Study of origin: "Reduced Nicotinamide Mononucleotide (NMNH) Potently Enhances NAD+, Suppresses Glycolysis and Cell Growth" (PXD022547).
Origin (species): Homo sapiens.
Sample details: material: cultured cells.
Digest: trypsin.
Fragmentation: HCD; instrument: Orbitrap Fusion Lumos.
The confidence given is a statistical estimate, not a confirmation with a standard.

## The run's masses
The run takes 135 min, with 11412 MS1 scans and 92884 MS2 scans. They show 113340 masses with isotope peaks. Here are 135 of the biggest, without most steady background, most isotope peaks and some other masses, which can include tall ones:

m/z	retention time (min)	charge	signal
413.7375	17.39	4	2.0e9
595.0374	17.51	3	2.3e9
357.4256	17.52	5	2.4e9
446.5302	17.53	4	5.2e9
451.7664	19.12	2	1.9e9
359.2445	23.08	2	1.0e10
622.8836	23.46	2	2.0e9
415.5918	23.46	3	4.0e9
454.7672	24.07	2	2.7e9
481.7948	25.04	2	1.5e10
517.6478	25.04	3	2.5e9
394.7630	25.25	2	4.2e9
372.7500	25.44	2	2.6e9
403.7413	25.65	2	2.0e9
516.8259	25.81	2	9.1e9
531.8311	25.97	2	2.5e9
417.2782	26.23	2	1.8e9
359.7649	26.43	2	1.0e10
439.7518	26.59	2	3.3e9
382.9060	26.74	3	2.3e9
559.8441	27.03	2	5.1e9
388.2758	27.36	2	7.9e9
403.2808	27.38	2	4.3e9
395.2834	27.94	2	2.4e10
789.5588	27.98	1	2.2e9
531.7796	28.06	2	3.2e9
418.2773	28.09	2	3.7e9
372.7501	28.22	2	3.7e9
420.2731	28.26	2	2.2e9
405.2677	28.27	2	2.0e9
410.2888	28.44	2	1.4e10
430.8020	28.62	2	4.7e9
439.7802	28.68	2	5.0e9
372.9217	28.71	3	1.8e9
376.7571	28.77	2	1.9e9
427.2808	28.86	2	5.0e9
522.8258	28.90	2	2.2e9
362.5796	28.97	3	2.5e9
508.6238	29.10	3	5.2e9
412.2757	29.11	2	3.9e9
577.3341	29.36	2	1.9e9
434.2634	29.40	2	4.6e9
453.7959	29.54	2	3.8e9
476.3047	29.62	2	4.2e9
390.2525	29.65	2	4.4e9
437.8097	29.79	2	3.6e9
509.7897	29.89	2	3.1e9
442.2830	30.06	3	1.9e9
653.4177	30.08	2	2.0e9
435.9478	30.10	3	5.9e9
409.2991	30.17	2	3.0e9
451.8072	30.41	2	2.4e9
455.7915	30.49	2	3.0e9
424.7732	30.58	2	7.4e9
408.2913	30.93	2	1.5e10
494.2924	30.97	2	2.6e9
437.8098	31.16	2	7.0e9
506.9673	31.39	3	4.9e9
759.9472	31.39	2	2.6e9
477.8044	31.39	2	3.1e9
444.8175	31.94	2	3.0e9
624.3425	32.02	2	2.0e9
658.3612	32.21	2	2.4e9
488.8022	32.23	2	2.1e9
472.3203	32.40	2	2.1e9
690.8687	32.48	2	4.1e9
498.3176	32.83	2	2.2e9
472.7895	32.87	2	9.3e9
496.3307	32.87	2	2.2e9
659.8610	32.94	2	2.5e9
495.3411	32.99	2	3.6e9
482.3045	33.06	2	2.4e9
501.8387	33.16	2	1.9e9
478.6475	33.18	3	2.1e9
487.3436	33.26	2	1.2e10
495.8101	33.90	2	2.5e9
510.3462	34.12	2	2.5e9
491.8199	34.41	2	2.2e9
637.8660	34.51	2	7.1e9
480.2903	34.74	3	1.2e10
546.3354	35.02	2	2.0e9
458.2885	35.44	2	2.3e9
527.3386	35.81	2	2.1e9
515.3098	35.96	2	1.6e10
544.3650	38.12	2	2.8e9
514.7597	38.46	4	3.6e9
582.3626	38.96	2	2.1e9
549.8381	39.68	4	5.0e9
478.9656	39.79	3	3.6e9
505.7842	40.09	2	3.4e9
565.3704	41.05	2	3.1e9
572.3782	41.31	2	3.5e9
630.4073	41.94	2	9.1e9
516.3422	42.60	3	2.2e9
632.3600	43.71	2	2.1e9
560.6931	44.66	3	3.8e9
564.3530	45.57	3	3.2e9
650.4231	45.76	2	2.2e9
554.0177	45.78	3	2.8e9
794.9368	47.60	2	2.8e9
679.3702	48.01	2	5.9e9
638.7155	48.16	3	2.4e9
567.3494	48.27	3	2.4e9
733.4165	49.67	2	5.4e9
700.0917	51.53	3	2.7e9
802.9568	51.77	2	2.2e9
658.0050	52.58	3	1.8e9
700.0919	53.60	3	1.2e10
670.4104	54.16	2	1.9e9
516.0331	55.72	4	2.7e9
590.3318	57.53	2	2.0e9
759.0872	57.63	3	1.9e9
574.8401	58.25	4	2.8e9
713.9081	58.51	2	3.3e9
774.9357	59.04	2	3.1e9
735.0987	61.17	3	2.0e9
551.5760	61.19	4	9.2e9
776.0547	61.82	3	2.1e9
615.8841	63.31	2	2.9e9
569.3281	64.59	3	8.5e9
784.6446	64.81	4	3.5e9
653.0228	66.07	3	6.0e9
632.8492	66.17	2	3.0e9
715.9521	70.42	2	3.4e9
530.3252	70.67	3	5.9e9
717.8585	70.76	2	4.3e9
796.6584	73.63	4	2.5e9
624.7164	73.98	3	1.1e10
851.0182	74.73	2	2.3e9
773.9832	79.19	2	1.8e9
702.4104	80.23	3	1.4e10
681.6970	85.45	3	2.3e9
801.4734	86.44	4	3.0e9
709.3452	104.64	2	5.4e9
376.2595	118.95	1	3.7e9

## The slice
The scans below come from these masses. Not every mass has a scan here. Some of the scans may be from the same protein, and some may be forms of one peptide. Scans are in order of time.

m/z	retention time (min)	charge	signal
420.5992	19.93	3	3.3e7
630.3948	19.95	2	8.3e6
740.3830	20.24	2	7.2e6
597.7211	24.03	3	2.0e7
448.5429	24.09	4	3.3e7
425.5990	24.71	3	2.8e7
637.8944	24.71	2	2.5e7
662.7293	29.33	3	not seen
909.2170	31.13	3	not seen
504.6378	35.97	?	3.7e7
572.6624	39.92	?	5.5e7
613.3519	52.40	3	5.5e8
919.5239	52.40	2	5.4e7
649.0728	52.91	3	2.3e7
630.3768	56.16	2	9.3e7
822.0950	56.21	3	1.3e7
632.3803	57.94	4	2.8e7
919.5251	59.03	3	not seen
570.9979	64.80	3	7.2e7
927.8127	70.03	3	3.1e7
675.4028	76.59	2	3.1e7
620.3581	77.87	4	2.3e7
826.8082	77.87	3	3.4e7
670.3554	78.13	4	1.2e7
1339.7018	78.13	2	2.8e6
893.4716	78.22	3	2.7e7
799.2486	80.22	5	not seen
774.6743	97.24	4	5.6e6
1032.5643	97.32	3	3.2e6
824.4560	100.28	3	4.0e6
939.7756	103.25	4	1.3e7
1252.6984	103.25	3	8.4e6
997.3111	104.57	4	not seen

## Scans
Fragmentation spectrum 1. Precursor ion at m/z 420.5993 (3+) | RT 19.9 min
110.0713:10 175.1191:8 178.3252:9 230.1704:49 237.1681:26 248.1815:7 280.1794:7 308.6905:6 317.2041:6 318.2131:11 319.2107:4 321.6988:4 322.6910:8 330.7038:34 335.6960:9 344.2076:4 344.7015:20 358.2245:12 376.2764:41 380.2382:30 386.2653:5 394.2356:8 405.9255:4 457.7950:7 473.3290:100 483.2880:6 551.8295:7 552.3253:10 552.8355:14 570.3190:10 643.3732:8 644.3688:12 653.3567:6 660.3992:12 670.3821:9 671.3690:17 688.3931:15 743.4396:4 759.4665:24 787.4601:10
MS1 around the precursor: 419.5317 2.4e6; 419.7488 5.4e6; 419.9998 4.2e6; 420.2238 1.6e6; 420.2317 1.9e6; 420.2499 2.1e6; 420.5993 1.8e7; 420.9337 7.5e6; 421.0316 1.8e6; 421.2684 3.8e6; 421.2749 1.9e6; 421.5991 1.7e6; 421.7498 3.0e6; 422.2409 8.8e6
Annotation: 376.2764 is y1, 473.3290 is y2, 237.1681 is y2²⁺, 688.3931 is b5, 344.7015 is b5²⁺, 787.4601 is b6, 394.2356 is b6²⁺, 483.2880 is b3-NH3, 570.3190 is b4-NH3, 670.3821 is b5-H2O, 671.3690 is b5-NH3, 335.6960 is b5-H2O²⁺, 660.3992 is a5, 759.4665 is a6, 230.1704 is whole tag
Candidates, best first:
1. [+229.1629]-RGGSTVPK[+229.1629] (99%)
From: Zinc transporter SLC39A7 (SLC39A7, Q92504)

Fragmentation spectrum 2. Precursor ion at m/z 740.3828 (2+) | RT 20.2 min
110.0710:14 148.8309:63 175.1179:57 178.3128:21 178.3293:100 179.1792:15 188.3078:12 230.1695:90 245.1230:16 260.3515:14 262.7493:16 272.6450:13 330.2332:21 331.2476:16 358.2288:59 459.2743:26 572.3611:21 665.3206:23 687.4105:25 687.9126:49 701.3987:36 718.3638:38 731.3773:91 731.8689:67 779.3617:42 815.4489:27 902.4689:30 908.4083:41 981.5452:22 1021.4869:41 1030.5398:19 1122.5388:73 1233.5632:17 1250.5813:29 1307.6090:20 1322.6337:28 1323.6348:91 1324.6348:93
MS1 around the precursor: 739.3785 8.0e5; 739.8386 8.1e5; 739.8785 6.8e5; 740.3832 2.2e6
Annotation: 175.1179 is y1, 665.3206 is y6, 779.3617 is y7, 908.4083 is y8, 1021.4869 is y9, 1122.5388 is y10, 358.2288 is b1, 459.2743 is b2, 572.3611 is b3, 701.3987 is b4, 815.4489 is b5, 902.4689 is b6, 1030.5398 is b7, 245.1230 is y2-NH3, 330.2332 is a1, 731.3773 is parent-H2O²⁺, 731.8689 is parent-NH3²⁺, 230.1695 is whole tag
Candidates, best first:
1. [+229.1629]-QTLENSQTSSR (99%)
From: Nuclear receptor coactivator 4 (NCOA4, Q13772)

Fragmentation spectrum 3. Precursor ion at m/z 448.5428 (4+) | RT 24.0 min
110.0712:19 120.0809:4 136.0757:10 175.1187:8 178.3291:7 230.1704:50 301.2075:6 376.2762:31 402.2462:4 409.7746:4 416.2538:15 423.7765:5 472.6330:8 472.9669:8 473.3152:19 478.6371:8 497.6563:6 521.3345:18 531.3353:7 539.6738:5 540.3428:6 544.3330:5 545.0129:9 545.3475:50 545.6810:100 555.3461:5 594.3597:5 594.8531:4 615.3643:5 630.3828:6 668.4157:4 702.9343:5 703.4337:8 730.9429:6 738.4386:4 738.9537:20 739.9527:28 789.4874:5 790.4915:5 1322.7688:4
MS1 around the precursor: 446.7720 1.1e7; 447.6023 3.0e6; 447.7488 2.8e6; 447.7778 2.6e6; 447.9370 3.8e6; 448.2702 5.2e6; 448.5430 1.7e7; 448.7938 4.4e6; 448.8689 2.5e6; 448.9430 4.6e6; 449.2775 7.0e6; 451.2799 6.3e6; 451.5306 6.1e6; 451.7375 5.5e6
Annotation: 376.2762 is y1, 473.3152 is y4²⁺, 497.6563 is y7³⁺, 301.2075 is b1, 423.7765 is b4²⁺, 472.6330 is b7³⁺, 230.1704 is whole tag, 472.9669 is b7³⁺ 13C
Candidates, best first:
1. [+229.1629]-ASTK[+229.1629]PK[+229.1629]DK[+229.1629] (90%)
From: Guanine nucleotide-binding protein-like 3 (GNL3, Q9BVP2)

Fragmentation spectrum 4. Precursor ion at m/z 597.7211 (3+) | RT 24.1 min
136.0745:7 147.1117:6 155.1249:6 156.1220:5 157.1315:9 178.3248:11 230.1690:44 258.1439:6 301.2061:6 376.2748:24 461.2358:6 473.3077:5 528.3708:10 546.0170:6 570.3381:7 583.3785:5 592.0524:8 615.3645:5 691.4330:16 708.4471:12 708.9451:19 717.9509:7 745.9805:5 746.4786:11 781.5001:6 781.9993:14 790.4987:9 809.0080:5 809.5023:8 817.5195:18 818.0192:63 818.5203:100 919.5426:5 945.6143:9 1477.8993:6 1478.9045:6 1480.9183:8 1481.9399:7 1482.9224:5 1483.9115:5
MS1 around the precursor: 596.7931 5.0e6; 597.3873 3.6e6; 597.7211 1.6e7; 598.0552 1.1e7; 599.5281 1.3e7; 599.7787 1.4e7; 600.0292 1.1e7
Same neutral mass as scan 3, in a different charge state and at about the same time. Shared peaks include scan 3's b1, y1 and y4²⁺.
Annotation: 376.2748 is y1, 945.6143 is y4, 473.3077 is y4²⁺, 745.9805 is y7²⁺, 301.2061 is b1, 708.4471 is b7²⁺, 592.0524 is parent-NH3³⁺, 230.1690 is whole tag, 708.9451 is b7²⁺ 13C
Candidates, best first:
1. [+229.1629]-ASTK[+229.1629]PK[+229.1629]DK[+229.1629] (90%)
From: Guanine nucleotide-binding protein-like 3 (GNL3, Q9BVP2)

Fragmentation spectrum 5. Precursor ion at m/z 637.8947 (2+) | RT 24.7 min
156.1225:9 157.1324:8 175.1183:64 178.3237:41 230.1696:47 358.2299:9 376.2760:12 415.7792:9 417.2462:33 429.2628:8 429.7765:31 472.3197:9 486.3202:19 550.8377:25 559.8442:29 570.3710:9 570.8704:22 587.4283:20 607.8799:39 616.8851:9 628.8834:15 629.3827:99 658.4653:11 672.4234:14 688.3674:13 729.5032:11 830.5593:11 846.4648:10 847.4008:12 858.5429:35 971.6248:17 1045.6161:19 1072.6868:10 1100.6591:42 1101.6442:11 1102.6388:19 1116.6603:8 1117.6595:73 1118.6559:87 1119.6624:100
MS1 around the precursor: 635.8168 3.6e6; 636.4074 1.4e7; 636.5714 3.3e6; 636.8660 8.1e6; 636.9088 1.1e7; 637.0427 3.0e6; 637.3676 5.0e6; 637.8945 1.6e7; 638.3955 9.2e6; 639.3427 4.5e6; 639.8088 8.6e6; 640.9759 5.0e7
Annotation: 175.1183 is y1, 417.2462 is y3, 688.3674 is y6, 587.4283 is b1, 658.4653 is b2, 729.5032 is b3, 858.5429 is b4, 429.7765 is b4²⁺, 971.6248 is b5, 486.3202 is b5²⁺, 1100.6591 is b6, 550.8377 is b6²⁺, 628.8834 is parent-H2O²⁺, 629.3827 is parent-NH3²⁺, 230.1696 is whole tag
Candidates, best first:
1. [+229.1629]-K[+229.1629]AAELER (99%)
From: Secretory carrier-associated membrane protein 2 (SCAMP2, O15127)

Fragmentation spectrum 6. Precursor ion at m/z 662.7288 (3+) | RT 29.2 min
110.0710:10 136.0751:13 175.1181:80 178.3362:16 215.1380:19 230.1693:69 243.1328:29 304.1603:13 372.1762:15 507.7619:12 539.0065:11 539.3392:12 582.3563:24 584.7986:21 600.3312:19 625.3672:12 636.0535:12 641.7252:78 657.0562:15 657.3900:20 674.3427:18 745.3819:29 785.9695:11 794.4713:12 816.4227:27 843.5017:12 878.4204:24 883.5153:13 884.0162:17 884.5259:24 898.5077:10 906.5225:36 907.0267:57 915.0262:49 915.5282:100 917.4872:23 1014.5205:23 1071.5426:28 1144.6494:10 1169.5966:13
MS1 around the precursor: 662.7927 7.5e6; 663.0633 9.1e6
Annotation: 175.1181 is y1, 1144.6494 is y7, 539.0065 is y9³⁺, 243.1328 is b2, 372.1762 is b3, 906.5225 is b11²⁺, 215.1380 is a2, 657.0562 is parent-NH3³⁺, 230.1693 is whole tag, 539.3392 is y9³⁺ 13C, 657.3900 is parent-NH3³⁺ 13C, 907.0267 is b11²⁺ 13C
Candidates, best first:
1. LEELK[+229.1629]QQQK[+229.1629]LDR (45%)
From: Guanine nucleotide-binding protein-like 3 (GNL3, Q9BVP2), if the peptide is right

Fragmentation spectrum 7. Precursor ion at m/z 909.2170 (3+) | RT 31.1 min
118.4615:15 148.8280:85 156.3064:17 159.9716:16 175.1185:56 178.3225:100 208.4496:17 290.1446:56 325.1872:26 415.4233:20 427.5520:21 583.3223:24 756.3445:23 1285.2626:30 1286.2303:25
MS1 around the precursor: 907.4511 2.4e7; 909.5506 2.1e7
Annotation: no ion series assigned
Candidates, best first: none found

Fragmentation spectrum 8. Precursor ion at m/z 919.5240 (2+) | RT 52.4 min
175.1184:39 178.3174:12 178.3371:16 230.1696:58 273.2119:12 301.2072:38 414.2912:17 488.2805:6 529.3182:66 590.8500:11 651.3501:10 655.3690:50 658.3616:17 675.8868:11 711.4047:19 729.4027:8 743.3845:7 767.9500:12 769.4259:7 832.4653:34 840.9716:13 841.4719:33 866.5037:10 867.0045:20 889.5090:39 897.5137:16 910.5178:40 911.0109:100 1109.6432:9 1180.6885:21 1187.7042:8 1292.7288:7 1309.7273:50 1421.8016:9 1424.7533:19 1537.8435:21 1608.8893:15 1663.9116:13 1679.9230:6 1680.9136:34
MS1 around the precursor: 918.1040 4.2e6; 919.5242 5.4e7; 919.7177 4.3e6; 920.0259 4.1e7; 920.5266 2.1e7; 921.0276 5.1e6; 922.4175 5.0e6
Annotation: 175.1184 is y1, 488.2805 is y4, 651.3501 is y5, 1109.6432 is y7, 1180.6885 is y8, 590.8500 is y8²⁺, 1309.7273 is y9, 655.3690 is y9²⁺, 1424.7533 is y10, 1537.8435 is y11, 769.4259 is y11²⁺, 301.2072 is b1, 414.2912 is b2, 529.3182 is b3, 658.3616 is b4, 729.4027 is b5, 1187.7042 is b7, 675.8868 is b8²⁺, 1421.8016 is b9, 711.4047 is b9²⁺, 767.9500 is b10²⁺, 1663.9116 is b11, 832.4653 is b11²⁺, 273.2119 is a1, 910.5178 is parent-H2O²⁺, 911.0109 is parent-NH3²⁺, 230.1696 is whole tag
Candidates, best first:
1. [+229.1629]-ALDEATK[+229.1629]YALER (99%)
From: Medium-chain specific acyl-CoA dehydrogenase, mitochondrial (ACADM, P11310)

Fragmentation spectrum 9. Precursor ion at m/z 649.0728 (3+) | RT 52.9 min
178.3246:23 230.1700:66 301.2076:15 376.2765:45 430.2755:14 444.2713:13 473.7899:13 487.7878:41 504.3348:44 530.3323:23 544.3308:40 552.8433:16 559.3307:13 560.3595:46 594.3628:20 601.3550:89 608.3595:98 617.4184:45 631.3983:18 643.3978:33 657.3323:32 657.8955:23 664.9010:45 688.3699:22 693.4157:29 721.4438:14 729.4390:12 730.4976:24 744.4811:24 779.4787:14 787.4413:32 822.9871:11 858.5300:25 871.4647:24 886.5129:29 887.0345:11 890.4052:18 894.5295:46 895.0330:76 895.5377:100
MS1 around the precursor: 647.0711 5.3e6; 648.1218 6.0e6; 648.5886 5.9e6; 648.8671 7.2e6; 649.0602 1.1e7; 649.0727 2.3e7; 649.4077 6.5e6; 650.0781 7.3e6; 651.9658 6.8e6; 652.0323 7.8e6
Annotation: 376.2765 is y1, 504.3348 is y2, 617.4184 is y3, 730.4976 is y4, 444.2713 is b4²⁺, 487.7878 is b5²⁺, 544.3308 is b6²⁺, 608.3595 is b7²⁺, 664.9010 is b8²⁺, 721.4438 is b9²⁺, 643.3978 is parent-NH3³⁺, 230.1700 is whole tag
Candidates, best first:
1. [+229.1629]-DK[+229.1629]NASLQLLQK[+229.1629] (99%)
From: Pleckstrin homology-like domain family B member 1 (PHLDB1, Q86UU1)

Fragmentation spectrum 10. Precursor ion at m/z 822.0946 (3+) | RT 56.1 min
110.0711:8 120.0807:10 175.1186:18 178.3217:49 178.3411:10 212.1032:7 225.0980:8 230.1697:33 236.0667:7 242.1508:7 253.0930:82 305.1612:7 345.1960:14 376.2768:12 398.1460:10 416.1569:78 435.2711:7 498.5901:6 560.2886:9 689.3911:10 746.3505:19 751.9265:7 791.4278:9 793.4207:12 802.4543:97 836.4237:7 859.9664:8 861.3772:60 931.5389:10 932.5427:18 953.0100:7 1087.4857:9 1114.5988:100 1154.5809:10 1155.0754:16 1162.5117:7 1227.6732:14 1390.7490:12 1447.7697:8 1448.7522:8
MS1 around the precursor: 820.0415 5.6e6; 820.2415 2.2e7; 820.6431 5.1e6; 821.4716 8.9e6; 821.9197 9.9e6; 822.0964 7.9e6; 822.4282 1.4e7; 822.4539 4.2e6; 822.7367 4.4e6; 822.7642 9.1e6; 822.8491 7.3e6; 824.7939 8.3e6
Annotation: 175.1186 is y1, 435.2711 is y3, 793.4207 is y6, 802.4543 is y11²⁺, 859.9664 is y12²⁺, 345.1960 is b1, 560.2886 is b3, 746.3505 is b5, 861.3772 is b6, 836.4237 is b11²⁺, 305.1612 is y2-NH3, 120.0807 is imm. F, 230.1697 is whole tag
Candidates, best first:
1. [+229.1629]-DSQADDPENIK[+229.1629]TQELFR (99%)
From: Eukaryotic translation initiation factor 4 gamma 3 (EIF4G3, O43432)

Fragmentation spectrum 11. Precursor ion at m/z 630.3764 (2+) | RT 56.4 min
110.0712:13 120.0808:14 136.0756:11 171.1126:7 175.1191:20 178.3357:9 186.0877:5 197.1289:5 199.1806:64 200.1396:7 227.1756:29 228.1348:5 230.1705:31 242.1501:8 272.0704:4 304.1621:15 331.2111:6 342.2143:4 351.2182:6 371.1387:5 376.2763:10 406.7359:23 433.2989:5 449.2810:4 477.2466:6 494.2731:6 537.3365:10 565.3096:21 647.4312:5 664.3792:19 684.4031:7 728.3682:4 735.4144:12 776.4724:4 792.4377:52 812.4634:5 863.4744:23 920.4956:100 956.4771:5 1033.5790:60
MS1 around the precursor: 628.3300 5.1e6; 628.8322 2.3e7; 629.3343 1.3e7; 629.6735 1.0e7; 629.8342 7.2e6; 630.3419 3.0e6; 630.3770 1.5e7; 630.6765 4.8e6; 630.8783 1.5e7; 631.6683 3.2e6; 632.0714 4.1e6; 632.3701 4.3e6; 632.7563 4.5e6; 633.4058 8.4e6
Annotation: no ion series assigned
Candidates, best first: unknown

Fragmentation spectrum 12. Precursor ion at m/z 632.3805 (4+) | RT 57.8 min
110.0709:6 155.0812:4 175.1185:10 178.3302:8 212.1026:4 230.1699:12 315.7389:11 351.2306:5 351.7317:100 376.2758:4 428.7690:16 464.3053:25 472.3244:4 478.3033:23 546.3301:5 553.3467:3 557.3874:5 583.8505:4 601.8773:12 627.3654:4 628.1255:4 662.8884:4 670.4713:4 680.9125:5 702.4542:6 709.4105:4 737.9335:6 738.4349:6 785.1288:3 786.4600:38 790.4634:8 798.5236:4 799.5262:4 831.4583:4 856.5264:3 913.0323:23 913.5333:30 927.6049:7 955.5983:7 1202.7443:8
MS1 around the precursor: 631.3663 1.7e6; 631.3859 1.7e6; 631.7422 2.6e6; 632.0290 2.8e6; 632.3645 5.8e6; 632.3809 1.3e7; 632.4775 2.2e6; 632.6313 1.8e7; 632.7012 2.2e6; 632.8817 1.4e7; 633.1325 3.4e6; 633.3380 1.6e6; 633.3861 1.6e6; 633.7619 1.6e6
Annotation: 175.1185 is y1, 472.3244 is y4, 553.3467 is y7²⁺, 1202.7443 is y8, 601.8773 is y8²⁺, 680.9125 is y10²⁺, 737.9335 is y11²⁺, 786.4600 is y12²⁺, 913.0323 is y15²⁺, 702.4542 is b2, 351.7317 is b2²⁺, 856.5264 is b4, 428.7690 is b4²⁺, 955.5983 is b5, 478.3033 is b5²⁺, 583.8505 is b7²⁺, 627.3654 is b8²⁺, 662.8884 is b9²⁺, 709.4105 is b14³⁺, 927.6049 is a5, 628.1255 is parent-NH3⁴⁺, 155.0812 is internal PG, 212.1026 is internal PN, 230.1699 is whole tag, 738.4349 is y11²⁺ 13C, 913.5333 is y15²⁺ 13C
Candidates, best first:
1. [+229.1629]-K[+229.1629]DPGVPNSAPFK[+229.1629]EALLR (99%)
From: Guanine nucleotide-binding protein-like 3 (GNL3, Q9BVP2)

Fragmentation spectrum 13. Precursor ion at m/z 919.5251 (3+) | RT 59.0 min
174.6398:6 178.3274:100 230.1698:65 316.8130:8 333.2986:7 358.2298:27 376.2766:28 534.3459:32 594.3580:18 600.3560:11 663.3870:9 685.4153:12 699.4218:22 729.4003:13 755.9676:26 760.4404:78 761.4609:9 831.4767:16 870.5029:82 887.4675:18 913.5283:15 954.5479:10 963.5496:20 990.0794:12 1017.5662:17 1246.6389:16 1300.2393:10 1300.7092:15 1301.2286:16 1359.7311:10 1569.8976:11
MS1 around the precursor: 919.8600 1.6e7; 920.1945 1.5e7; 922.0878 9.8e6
Annotation: 376.2766 is y1, 534.3459 is y3, 663.3870 is y4, 760.4404 is y5, 831.4767 is y6, 1246.6389 is y11, 1359.7311 is y12, 358.2298 is b1, 600.3560 is b3, 729.4003 is b4, 594.3580 is b6²⁺, 699.4218 is b8²⁺, 755.9676 is b9²⁺, 870.5029 is b12²⁺, 963.5496 is b14²⁺, 954.5479 is b14-H2O²⁺, 913.5283 is parent-H2O³⁺, 230.1698 is whole tag
Candidates, best first:
1. [+229.1629]-QIEETK[+229.1629]PLLGGDVSAPEGTK[+229.1629] (99%)
From: C-Maf-inducing protein (CMIP, Q8IY22)

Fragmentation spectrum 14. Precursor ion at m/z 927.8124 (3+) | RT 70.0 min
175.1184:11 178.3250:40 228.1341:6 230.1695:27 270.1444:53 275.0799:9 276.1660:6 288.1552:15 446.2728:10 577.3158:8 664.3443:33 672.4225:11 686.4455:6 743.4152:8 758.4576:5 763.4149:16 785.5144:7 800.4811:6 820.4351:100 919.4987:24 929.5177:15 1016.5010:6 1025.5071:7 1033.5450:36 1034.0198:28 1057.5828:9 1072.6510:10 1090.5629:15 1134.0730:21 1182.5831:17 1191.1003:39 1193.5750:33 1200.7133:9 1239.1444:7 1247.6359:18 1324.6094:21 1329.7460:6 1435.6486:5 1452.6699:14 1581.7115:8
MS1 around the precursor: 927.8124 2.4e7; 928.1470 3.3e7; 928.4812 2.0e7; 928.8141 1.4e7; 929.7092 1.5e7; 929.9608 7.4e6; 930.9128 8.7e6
Annotation: 175.1184 is y1, 276.1660 is y2, 446.2728 is y4, 577.3158 is y5, 664.3443 is y6, 763.4149 is y7, 820.4351 is y8, 919.4987 is y9, 1033.5450 is y10, 1193.5750 is y11, 1324.6094 is y12, 1452.6699 is y13, 1581.7115 is y14, 1034.0198 is y16²⁺, 1090.5629 is y17²⁺, 1134.0730 is y18²⁺, 1191.1003 is y19²⁺, 1247.6359 is y20²⁺, 288.1552 is b3, 1072.6510 is b8, 1200.7133 is b9, 1329.7460 is b10, 1435.6486 is y13-NH3, 1025.5071 is y16-NH3²⁺, 1182.5831 is y19-NH3²⁺, 1239.1444 is y20-NH3²⁺, 270.1444 is b3-H2O, 228.1341 is internal IN, 275.0799 is internal C[+57.0215]N, 672.4225 is internal NSLK[+229.1629], 230.1695 is whole tag
Candidates, best first:
1. SSIINSLK[+229.1629]QEQMC[+57.0215]NVGVSMGLTR (99%)
From: Guanine nucleotide-binding protein-like 3 (GNL3, Q9BVP2)

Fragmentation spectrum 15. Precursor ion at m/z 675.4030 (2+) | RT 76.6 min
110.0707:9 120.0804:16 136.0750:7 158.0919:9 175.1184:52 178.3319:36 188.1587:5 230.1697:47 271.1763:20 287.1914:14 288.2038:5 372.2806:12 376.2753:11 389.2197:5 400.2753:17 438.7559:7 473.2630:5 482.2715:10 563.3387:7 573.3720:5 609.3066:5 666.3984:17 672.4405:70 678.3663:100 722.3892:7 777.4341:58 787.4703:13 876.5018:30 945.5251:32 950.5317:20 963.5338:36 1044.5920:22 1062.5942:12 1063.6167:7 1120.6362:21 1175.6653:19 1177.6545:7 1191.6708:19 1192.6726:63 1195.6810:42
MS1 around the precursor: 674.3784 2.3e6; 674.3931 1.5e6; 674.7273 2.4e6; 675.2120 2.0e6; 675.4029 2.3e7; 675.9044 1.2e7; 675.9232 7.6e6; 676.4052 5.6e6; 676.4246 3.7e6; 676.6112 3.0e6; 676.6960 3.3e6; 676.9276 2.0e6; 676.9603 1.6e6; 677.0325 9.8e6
Annotation: 175.1184 is y1, 288.2038 is y2, 573.3720 is y5, 672.4405 is y6, 787.4703 is y7, 950.5317 is y8, 1063.6167 is y9, 287.1914 is b1, 400.2753 is b2, 563.3387 is b3, 678.3663 is b4, 777.4341 is b5, 876.5018 is b6, 963.5338 is b7, 1062.5942 is b8, 158.0919 is y1-NH3, 271.1763 is y2-NH3, 945.5251 is b7-H2O, 1044.5920 is b8-H2O, 372.2806 is a2, 666.3984 is parent-H2O²⁺, 136.0750 is imm. Y, 230.1697 is whole tag
Candidates, best first:
1. [+229.1629]-GLYDVVSVLR (99%)
From: ICOS ligand (ICOSLG, O75144)

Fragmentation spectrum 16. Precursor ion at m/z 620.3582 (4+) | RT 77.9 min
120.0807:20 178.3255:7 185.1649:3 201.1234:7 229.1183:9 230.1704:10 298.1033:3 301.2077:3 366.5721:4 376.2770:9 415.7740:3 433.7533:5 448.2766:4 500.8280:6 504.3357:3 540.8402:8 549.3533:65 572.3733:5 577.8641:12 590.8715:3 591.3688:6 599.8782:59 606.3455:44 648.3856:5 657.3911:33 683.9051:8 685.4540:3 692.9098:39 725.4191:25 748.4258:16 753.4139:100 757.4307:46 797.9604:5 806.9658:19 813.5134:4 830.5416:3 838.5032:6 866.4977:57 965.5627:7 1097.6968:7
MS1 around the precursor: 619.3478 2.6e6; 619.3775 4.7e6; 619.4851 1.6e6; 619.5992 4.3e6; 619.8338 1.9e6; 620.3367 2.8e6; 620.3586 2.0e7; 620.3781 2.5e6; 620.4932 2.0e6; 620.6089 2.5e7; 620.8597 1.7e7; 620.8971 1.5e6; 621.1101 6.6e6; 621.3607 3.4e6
Annotation: 376.2770 is y1, 830.5416 is y5, 415.7740 is y5²⁺, 500.8280 is y7²⁺, 1097.6968 is y8, 549.3533 is y8²⁺, 366.5721 is y8³⁺, 599.8782 is y9²⁺, 657.3911 is y10²⁺, 692.9098 is y11²⁺, 757.4307 is y12²⁺, 806.9658 is y13²⁺, 301.2077 is b1, 448.2766 is b2, 606.3455 is b4, 753.4139 is b5, 866.4977 is b6, 965.5627 is b7, 572.3733 is y3-NH3, 685.4540 is y4-NH3, 813.5134 is y5-NH3, 540.8402 is y8-NH3²⁺, 590.8715 is y9-H2O²⁺, 591.3688 is y9-NH3²⁺, 648.3856 is y10-H2O²⁺, 683.9051 is y11-H2O²⁺, 748.4258 is y12-H2O²⁺, 797.9604 is y13-H2O²⁺, 725.4191 is a5, 838.5032 is a6, 201.1234 is internal VE-CO, 229.1183 is internal VE, 120.0807 is imm. F, 230.1704 is whole tag
Candidates, best first:
1. [+229.1629]-AFTGFIVEADTPGIQIGRK[+229.1629] (99%)
From: Medium-chain specific acyl-CoA dehydrogenase, mitochondrial (ACADM, P11310)

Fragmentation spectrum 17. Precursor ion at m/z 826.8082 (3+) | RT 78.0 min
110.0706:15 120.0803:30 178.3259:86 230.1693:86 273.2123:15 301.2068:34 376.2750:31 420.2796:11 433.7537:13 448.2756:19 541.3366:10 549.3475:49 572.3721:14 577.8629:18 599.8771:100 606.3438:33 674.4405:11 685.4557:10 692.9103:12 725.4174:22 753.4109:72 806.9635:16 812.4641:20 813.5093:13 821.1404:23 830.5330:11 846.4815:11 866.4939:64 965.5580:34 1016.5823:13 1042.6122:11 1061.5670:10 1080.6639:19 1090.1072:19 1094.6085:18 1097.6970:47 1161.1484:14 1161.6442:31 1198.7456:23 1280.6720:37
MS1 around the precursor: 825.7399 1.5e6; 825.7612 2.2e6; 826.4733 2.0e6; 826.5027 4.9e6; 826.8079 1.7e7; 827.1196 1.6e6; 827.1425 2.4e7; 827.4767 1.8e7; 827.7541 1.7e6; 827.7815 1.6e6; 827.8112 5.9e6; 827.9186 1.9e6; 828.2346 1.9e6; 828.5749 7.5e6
Same neutral mass as scan 16, in a different charge state and at about the same time. The peaks in common include that scan's b7, y1, y5, y8, y8²⁺, y9²⁺, y11²⁺ and y13²⁺.
Annotation: 376.2750 is y1, 830.5330 is y5, 1097.6970 is y8, 549.3475 is y8²⁺, 1198.7456 is y9, 599.8771 is y9²⁺, 692.9103 is y11²⁺, 806.9635 is y13²⁺, 301.2068 is b1, 448.2756 is b2, 606.3438 is b4, 753.4109 is b5, 866.4939 is b6, 965.5580 is b7, 1094.6085 is b8, 1280.6720 is b10, 572.3721 is y3-NH3, 685.4557 is y4-NH3, 813.5093 is y5-NH3, 1080.6639 is y8-NH3, 273.2123 is a1, 420.2796 is a2, 725.4174 is a5, 821.1404 is parent-NH3³⁺, 120.0803 is imm. F, 230.1693 is whole tag
Candidates, best first:
1. [+229.1629]-AFTGFIVEADTPGIQIGRK[+229.1629] (99%)
From: Medium-chain specific acyl-CoA dehydrogenase, mitochondrial (ACADM, P11310)

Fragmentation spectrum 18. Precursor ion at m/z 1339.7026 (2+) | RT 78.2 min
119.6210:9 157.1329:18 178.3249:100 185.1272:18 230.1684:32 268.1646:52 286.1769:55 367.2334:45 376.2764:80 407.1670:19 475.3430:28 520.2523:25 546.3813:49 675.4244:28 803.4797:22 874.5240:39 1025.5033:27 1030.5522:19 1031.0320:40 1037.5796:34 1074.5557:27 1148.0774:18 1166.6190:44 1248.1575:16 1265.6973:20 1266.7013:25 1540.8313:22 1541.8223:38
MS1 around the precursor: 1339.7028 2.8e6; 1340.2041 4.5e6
Annotation: 376.2764 is y1, 475.3430 is y2, 546.3813 is y3, 675.4244 is y4, 803.4797 is y5, 874.5240 is y6, 1037.5796 is y7, 1166.6190 is y8, 1265.6973 is y9, 1540.8313 is y11, 1030.5522 is y16²⁺, 185.1272 is b2, 286.1769 is b3, 1025.5033 is b10, 268.1646 is b3-H2O, 367.2334 is b4-H2O, 157.1329 is a2, 407.1670 is internal PDGH, 520.2523 is internal PDGHL, 230.1684 is whole tag, 1266.7013 is y9 13C, 1541.8223 is y11 13C
Candidates, best first:
1. AITVFSPDGHLFQVEYAQEAVK[+229.1629] (99%)
From: Proteasome subunit alpha type-7 (PSMA7, O14818) (or a close relative)

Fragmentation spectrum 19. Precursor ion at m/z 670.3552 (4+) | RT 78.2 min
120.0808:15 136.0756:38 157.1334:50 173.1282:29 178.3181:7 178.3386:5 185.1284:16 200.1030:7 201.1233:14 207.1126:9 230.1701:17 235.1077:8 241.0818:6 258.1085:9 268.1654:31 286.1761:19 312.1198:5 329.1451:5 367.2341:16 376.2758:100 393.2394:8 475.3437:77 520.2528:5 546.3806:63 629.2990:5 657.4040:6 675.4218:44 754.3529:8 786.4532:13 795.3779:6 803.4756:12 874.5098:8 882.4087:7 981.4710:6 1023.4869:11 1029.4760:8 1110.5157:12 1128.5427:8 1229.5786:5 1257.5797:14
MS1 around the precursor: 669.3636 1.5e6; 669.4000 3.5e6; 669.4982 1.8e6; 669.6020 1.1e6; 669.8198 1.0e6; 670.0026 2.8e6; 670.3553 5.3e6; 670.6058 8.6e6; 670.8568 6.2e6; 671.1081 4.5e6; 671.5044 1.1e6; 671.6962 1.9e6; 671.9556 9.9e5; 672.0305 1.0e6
Same neutral mass as scan 18, at another charge and at about the same time. Recurring here: scan 18's b2, b3, y1, y2, y3, y4 and y5.
Annotation: 376.2758 is y1, 475.3437 is y2, 546.3806 is y3, 675.4218 is y4, 803.4756 is y5, 185.1284 is b2, 286.1761 is b3, 786.4532 is y5-NH3, 393.2394 is y5-H2O²⁺, 268.1654 is b3-H2O, 367.2341 is b4-H2O, 157.1334 is a2, 173.1282 is internal TV-CO, 200.1030 is internal AQ, 201.1233 is internal TV, 207.1126 is internal FS-CO, 235.1077 is internal FS, 258.1085 is internal QE, 329.1451 is internal AQE, 520.2528 is internal PDGHL, 120.0808 is imm. F, 136.0756 is imm. Y, 230.1701 is whole tag
Candidates, best first:
1. AITVFSPDGHLFQVEYAQEAVK[+229.1629] (90%)
From: Proteasome subunit alpha type-7 (PSMA7, O14818) (or a close relative)

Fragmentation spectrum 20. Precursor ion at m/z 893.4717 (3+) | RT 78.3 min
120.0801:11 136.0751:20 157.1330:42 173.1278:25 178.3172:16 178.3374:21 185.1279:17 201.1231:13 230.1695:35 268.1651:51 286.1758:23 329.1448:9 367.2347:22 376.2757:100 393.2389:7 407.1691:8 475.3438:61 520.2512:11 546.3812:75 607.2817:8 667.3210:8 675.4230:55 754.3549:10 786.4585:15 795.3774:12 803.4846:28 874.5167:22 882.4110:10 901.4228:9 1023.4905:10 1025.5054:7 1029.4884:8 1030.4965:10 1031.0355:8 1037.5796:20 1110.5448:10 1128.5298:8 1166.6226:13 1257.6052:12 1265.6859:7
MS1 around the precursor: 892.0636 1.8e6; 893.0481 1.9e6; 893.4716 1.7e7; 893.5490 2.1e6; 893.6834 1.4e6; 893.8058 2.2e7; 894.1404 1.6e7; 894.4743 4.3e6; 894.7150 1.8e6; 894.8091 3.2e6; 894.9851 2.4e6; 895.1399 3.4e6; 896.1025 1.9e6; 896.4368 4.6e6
The same neutral mass as scan 19, in a different charge state and at about the same time. Recurring here: scan 19's b2, b3, y1, y2, y3, y4 and y5.
Annotation: 376.2757 is y1, 475.3438 is y2, 546.3812 is y3, 675.4230 is y4, 803.4846 is y5, 874.5167 is y6, 1037.5796 is y7, 1166.6226 is y8, 1265.6859 is y9, 185.1279 is b2, 286.1758 is b3, 1025.5054 is b10, 786.4585 is y5-NH3, 393.2389 is y5-H2O²⁺, 268.1651 is b3-H2O, 367.2347 is b4-H2O, 157.1330 is a2, 173.1278 is internal TV-CO, 201.1231 is internal TV, 329.1448 is internal AQE, 407.1691 is internal PDGH, 520.2512 is internal PDGHL, 667.3210 is internal PDGHLF, 120.0801 is imm. F, 136.0751 is imm. Y, 230.1695 is whole tag
Candidates, best first:
1. AITVFSPDGHLFQVEYAQEAVK[+229.1629] (99%)
From: Proteasome subunit alpha type-7 (PSMA7, O14818) (or a close relative)

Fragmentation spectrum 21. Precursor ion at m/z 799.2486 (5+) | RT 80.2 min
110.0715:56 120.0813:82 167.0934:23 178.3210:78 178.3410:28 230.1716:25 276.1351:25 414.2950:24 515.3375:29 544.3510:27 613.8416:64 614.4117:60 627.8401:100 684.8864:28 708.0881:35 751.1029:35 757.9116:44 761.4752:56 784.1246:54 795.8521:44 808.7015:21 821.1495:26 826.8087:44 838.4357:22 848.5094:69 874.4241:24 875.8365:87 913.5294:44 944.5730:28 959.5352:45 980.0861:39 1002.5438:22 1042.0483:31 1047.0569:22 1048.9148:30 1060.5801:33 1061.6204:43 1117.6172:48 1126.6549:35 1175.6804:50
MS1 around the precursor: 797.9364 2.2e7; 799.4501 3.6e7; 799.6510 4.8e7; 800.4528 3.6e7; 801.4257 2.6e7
Annotation: 544.3510 is y12³⁺, 944.5730 is y14²⁺, 980.0861 is y15²⁺, 1061.6204 is y16²⁺, 708.0881 is y16³⁺, 751.1029 is y17³⁺, 1175.6804 is y18²⁺, 784.1246 is y18³⁺, 826.8087 is y19³⁺, 875.8365 is y20³⁺, 913.5294 is y21³⁺, 1048.9148 is y25³⁺, 414.2950 is b2, 515.3375 is b3, 614.4117 is b4, 761.4752 is b5, 848.5094 is b6, 1060.5801 is b8, 1117.6172 is b9, 627.8401 is b10²⁺, 757.9116 is b12²⁺, 795.8521 is parent-NH3⁵⁺, 276.1351 is internal FQ, 110.0715 is imm. H, 120.0813 is imm. F, 230.1716 is whole tag
Candidates, best first:
1. [+229.1629]-AITVFSPDGHLFQVEYAQEAVK[+229.1629]K[+229.1629]GSTAVGVR (99%)
From: Proteasome subunit alpha type-7 (PSMA7, O14818)

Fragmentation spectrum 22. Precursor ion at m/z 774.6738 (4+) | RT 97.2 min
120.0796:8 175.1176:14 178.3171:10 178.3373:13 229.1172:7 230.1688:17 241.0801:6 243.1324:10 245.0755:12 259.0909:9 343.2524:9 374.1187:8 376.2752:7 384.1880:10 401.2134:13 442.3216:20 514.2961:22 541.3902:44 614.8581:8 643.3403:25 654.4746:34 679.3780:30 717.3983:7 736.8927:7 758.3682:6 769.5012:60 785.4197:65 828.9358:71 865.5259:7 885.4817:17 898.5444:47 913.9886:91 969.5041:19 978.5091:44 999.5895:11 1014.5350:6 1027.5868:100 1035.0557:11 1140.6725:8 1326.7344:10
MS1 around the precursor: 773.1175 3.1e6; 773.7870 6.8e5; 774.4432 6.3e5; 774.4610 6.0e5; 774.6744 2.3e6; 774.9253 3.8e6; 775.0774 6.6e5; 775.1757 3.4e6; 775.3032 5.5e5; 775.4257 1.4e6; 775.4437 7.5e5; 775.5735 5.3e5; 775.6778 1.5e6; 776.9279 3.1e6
Annotation: 175.1176 is y1, 401.2134 is y3, 514.2961 is y4, 643.3403 is y5, 758.3682 is y6, 614.8581 is y8²⁺, 679.3780 is y9²⁺, 736.8927 is y10²⁺, 785.4197 is y11²⁺, 828.9358 is y12²⁺, 885.4817 is y13²⁺, 913.9886 is y14²⁺, 978.5091 is y15²⁺, 1035.0557 is y16²⁺, 343.2524 is b1, 442.3216 is b2, 541.3902 is b3, 654.4746 is b4, 769.5012 is b5, 898.5444 is b6, 1027.5868 is b7, 1140.6725 is b8, 1326.7344 is b10, 384.1880 is y3-NH3, 969.5041 is y15-H2O²⁺, 999.5895 is a7, 229.1172 is internal LD, 241.0801 is internal EE-H2O, 243.1324 is internal EL, 245.0755 is internal DE, 259.0909 is internal EE, 374.1187 is internal DEE, 230.1688 is whole tag
Candidates, best first:
1. [+229.1629]-LVVLDEELEGISPDELK[+229.1629]DELPER (99%)
From: Glia maturation factor beta (GMFB, P60983)

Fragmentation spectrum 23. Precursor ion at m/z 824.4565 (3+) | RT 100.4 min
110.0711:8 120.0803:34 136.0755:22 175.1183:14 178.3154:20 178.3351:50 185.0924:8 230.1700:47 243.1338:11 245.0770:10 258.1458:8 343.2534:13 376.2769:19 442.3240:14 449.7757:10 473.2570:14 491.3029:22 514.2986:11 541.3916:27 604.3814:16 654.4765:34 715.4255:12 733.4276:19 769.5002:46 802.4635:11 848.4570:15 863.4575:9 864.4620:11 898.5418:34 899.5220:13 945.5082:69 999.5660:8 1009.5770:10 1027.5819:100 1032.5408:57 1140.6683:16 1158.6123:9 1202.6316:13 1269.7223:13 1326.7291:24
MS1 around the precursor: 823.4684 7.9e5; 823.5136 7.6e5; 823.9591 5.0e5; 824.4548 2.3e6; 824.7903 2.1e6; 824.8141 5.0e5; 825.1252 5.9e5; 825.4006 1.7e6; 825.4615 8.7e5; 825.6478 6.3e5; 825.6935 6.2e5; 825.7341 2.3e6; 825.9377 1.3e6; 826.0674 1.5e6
Compared with scan 22, this peptide measures about 624.32 Da lighter. Shared peaks include that scan's b2, b3, b4, b5, b6, b7, b8 and b10. Shifted by that mass, divided by the ion's charge: that scan's y11²⁺ to 473.2570 (y6²⁺ here).
Annotation: 491.3029 is y2, 604.3814 is y3, 733.4276 is y4, 848.4570 is y5, 945.5082 is y6, 473.2570 is y6²⁺, 1032.5408 is y7, 1202.6316 is y9, 343.2534 is b1, 442.3240 is b2, 541.3916 is b3, 654.4765 is b4, 769.5002 is b5, 898.5418 is b6, 1027.5819 is b7, 1140.6683 is b8, 1269.7223 is b9, 1326.7291 is b10, 715.4255 is y4-H2O, 1009.5770 is b7-H2O, 185.0924 is internal SP, 243.1338 is internal EL, 245.0770 is internal DE, 258.1458 is internal GIS, 230.1700 is whole tag
Candidates, best first:
1. [+229.1629]-LVVLDEELEGISPDELK[+229.1629]D (99%)
From: Glia maturation factor beta (GMFB, P60983)

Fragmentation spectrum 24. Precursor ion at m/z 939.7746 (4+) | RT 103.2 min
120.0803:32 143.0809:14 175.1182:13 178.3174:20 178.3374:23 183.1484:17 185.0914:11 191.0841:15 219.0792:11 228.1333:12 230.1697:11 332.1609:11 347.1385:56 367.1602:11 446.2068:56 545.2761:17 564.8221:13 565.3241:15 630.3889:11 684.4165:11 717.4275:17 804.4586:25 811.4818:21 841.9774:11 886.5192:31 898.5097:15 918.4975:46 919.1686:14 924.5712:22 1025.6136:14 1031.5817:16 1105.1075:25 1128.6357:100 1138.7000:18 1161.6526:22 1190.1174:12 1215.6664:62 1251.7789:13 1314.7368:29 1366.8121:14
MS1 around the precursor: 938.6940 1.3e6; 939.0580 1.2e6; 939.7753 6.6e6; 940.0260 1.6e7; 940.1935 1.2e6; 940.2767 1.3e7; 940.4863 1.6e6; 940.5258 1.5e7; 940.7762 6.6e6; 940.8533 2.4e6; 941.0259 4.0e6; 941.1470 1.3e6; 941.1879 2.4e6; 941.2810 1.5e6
Annotation: 175.1182 is y1, 630.3889 is y6, 717.4275 is y7, 804.4586 is y8, 918.4975 is y9, 1031.5817 is y10, 1128.6357 is y11, 564.8221 is y11²⁺, 1215.6664 is y12, 1314.7368 is y13, 219.0792 is b2, 347.1385 is b3, 446.2068 is b4, 545.2761 is b5, 191.0841 is a2, 185.0914 is internal SP, 228.1333 is internal QV, 332.1609 is internal PSF, 811.4818 is internal PLDK[+229.1629]Q, 924.5712 is internal PLDK[+229.1629]QI, 120.0803 is imm. F, 230.1697 is whole tag, 565.3241 is y11²⁺ 13C
Candidates, best first:
1. SMQVVPLDK[+229.1629]QITIIDSPSFIVSPLNSSSALALR (90%)
From: Guanine nucleotide-binding protein-like 3 (GNL3, Q9BVP2)

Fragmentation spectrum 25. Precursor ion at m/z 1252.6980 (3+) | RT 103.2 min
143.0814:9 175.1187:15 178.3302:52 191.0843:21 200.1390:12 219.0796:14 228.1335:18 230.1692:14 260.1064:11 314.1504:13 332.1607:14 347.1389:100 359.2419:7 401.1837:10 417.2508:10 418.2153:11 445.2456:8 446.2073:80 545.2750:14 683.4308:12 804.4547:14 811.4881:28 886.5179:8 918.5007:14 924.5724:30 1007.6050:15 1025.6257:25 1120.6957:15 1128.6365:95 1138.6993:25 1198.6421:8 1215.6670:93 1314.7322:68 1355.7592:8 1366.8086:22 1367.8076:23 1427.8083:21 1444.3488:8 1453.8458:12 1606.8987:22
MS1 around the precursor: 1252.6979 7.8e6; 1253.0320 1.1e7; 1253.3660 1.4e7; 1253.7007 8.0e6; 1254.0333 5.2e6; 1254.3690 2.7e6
The same neutral mass as scan 24, at another charge and at about the same time. The peaks in common include scan 24's b4, b5, y1, y8, y9, y11, y12 and y13.
Annotation: 175.1187 is y1, 359.2419 is y3, 804.4547 is y8, 918.5007 is y9, 1128.6365 is y11, 1215.6670 is y12, 1314.7322 is y13, 1427.8083 is y14, 219.0796 is b2, 347.1389 is b3, 446.2073 is b4, 545.2750 is b5, 1355.7592 is b10, 1198.6421 is y12-NH3, 191.0843 is a2, 200.1390 is internal QV-CO, 228.1335 is internal QV, 260.1064 is internal MQ, 314.1504 is internal PSF-H2O, 332.1607 is internal PSF, 445.2456 is internal PSFI, 683.4308 is internal PLDK[+229.1629], 811.4881 is internal PLDK[+229.1629]Q, 924.5724 is internal PLDK[+229.1629]QI, 230.1692 is whole tag
Candidates, best first:
1. SMQVVPLDK[+229.1629]QITIIDSPSFIVSPLNSSSALALR (90%)
From: Guanine nucleotide-binding protein-like 3 (GNL3, Q9BVP2)

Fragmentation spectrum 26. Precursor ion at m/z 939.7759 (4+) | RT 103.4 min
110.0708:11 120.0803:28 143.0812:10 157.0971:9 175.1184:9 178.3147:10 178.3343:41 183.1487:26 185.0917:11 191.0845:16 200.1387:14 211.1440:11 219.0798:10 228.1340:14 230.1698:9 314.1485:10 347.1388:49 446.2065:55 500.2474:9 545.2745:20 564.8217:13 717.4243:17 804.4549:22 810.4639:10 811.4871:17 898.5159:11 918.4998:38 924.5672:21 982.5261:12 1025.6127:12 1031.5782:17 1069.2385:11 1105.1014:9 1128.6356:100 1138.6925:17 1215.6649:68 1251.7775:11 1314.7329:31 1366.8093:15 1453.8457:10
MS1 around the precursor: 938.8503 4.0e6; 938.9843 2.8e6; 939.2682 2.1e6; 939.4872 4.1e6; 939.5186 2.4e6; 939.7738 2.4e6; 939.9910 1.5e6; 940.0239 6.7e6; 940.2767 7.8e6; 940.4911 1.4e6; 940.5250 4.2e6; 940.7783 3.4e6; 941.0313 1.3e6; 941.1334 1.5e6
Same neutral mass as scan 25, at another charge and at about the same time. Shared peaks include that scan's b4, b5, y1, y8, y9, y11, y12 and y13.
Annotation: 175.1184 is y1, 717.4243 is y7, 804.4549 is y8, 918.4998 is y9, 1031.5782 is y10, 1128.6356 is y11, 564.8217 is y11²⁺, 1215.6649 is y12, 1314.7329 is y13, 219.0798 is b2, 347.1388 is b3, 446.2065 is b4, 545.2745 is b5, 191.0845 is a2, 157.0971 is internal SP-CO, 183.1487 is internal PL-CO, 185.0917 is internal SP, 200.1387 is internal QV-CO, 211.1440 is internal PL, 228.1340 is internal QV, 811.4871 is internal PLDK[+229.1629]Q, 924.5672 is internal PLDK[+229.1629]QI, 120.0803 is imm. F, 230.1698 is whole tag
Candidates, best first:
1. SMQVVPLDK[+229.1629]QITIIDSPSFIVSPLNSSSALALR (90%)
From: Guanine nucleotide-binding protein-like 3 (GNL3, Q9BVP2)

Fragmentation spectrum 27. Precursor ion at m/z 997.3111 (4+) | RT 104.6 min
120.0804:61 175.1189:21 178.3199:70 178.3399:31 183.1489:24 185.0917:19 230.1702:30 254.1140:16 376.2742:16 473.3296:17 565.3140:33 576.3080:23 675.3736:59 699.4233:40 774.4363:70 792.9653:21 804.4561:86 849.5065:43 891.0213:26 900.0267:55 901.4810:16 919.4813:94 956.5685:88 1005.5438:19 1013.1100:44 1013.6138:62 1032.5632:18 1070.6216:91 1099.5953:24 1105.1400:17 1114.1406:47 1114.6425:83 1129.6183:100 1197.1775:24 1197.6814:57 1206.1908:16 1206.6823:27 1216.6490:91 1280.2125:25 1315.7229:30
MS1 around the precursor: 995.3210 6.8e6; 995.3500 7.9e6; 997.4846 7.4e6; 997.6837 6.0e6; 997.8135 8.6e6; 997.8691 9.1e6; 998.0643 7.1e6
Annotation: 175.1189 is y1, 804.4561 is y8, 919.4813 is y9, 1032.5632 is y10, 1129.6183 is y11, 565.3140 is y11²⁺, 1216.6490 is y12, 1315.7229 is y13, 675.3736 is b4, 774.4363 is b5, 1099.5953 is b8, 792.9653 is b10²⁺, 849.5065 is b11²⁺, 900.0267 is b12²⁺, 956.5685 is b13²⁺, 1013.1100 is b14²⁺, 1070.6216 is b15²⁺, 1114.1406 is b16²⁺, 1206.1908 is b18²⁺, 901.4810 is y9-H2O, 891.0213 is b12-H2O²⁺, 1105.1400 is b16-H2O²⁺, 1197.1775 is b18-H2O²⁺, 1197.6814 is b18-NH3²⁺, 185.0917 is internal SP, 120.0804 is imm. F, 230.1702 is whole tag, 1013.6138 is b14²⁺ 13C, 1114.6425 is b16²⁺ 13C, 1206.6823 is b18²⁺ 13C
Candidates, best first:
1. [+229.1629]-SMQVVPLDK[+229.1629]QITIIDSPSFIVSPLN[+0.9840]SSSALALR (98%)
From: Guanine nucleotide-binding protein-like 3 (GNL3, Q9BVP2)

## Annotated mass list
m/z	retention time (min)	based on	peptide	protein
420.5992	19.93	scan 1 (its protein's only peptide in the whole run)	[+229.1629]-RGGSTVPK[+229.1629]	SLC39A7 (rests on one peptide)
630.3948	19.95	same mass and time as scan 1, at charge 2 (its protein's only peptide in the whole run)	[+229.1629]-RGGSTVPK[+229.1629]	SLC39A7 (rests on one peptide)
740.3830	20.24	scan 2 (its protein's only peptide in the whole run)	[+229.1629]-QTLENSQTSSR	NCOA4 (rests on one peptide)
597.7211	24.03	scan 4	[+229.1629]-ASTK[+229.1629]PK[+229.1629]DK[+229.1629]	GNL3
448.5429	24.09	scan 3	[+229.1629]-ASTK[+229.1629]PK[+229.1629]DK[+229.1629]	GNL3
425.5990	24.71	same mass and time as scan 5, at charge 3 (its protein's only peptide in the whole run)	[+229.1629]-K[+229.1629]AAELER	SCAMP2 (rests on one peptide)
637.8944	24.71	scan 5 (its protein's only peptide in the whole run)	[+229.1629]-K[+229.1629]AAELER	SCAMP2 (rests on one peptide)
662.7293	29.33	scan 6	LEELK[+229.1629]QQQK[+229.1629]LDR (only a guess)	GNL3, if the peptide is right
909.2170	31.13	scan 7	unlabelled	-
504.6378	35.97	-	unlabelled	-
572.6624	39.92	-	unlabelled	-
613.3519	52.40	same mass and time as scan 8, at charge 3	[+229.1629]-ALDEATK[+229.1629]YALER	ACADM
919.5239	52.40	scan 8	[+229.1629]-ALDEATK[+229.1629]YALER	ACADM
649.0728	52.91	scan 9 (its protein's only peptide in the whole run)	[+229.1629]-DK[+229.1629]NASLQLLQK[+229.1629]	PHLDB1 (rests on one peptide)
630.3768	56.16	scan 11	unlabelled	-
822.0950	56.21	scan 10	[+229.1629]-DSQADDPENIK[+229.1629]TQELFR	EIF4G3
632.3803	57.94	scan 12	[+229.1629]-K[+229.1629]DPGVPNSAPFK[+229.1629]EALLR	GNL3
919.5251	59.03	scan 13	[+229.1629]-QIEETK[+229.1629]PLLGGDVSAPEGTK[+229.1629]	CMIP
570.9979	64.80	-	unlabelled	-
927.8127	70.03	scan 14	SSIINSLK[+229.1629]QEQMC[+57.0215]NVGVSMGLTR	GNL3
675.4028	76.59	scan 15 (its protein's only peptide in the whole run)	[+229.1629]-GLYDVVSVLR	ICOSLG (rests on one peptide)
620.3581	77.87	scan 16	[+229.1629]-AFTGFIVEADTPGIQIGRK[+229.1629]	ACADM
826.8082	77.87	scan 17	[+229.1629]-AFTGFIVEADTPGIQIGRK[+229.1629]	ACADM
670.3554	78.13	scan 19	AITVFSPDGHLFQVEYAQEAVK[+229.1629]	PSMA7 (or a close relative)
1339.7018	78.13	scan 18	AITVFSPDGHLFQVEYAQEAVK[+229.1629]	PSMA7 (or a close relative)
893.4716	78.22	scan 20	AITVFSPDGHLFQVEYAQEAVK[+229.1629]	PSMA7 (or a close relative)
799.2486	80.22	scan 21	[+229.1629]-AITVFSPDGHLFQVEYAQEAVK[+229.1629]K[+229.1629]GSTAVGVR	PSMA7
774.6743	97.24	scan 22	[+229.1629]-LVVLDEELEGISPDELK[+229.1629]DELPER	GMFB
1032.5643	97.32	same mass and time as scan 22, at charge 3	[+229.1629]-LVVLDEELEGISPDELK[+229.1629]DELPER	GMFB
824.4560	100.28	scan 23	[+229.1629]-LVVLDEELEGISPDELK[+229.1629]D	GMFB
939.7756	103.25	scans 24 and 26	SMQVVPLDK[+229.1629]QITIIDSPSFIVSPLNSSSALALR	GNL3
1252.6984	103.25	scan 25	SMQVVPLDK[+229.1629]QITIIDSPSFIVSPLNSSSALALR	GNL3
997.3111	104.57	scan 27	[+229.1629]-SMQVVPLDK[+229.1629]QITIIDSPSFIVSPLN[+0.9840]SSSALALR	GNL3

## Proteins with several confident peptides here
- Scans 3, 4, 12, 14, 24, 25, 26 and 27: 4 peptides of Guanine nucleotide-binding protein-like 3 (GNL3, Q9BVP2). These scans cover residues 46-62, 206-213 and 268-323 of its 549 residues. Scan 6 may belong here too.
- Scans 8, 16 and 17: 2 peptides of Medium-chain specific acyl-CoA dehydrogenase, mitochondrial (ACADM, P11310). These scans cover residues 218-236 and 295-306 of its 421 residues.
- Scans 18, 19, 20 and 21: 2 peptides of Proteasome subunit alpha type-7 (PSMA7, O14818). These scans cover residues 6-36 of its 248 residues. 1 of the peptides could also come from a close relative.
- Scans 22 and 23: 2 peptides of Glia maturation factor beta (GMFB, P60983). These scans cover residues 42-64 of its 142 residues.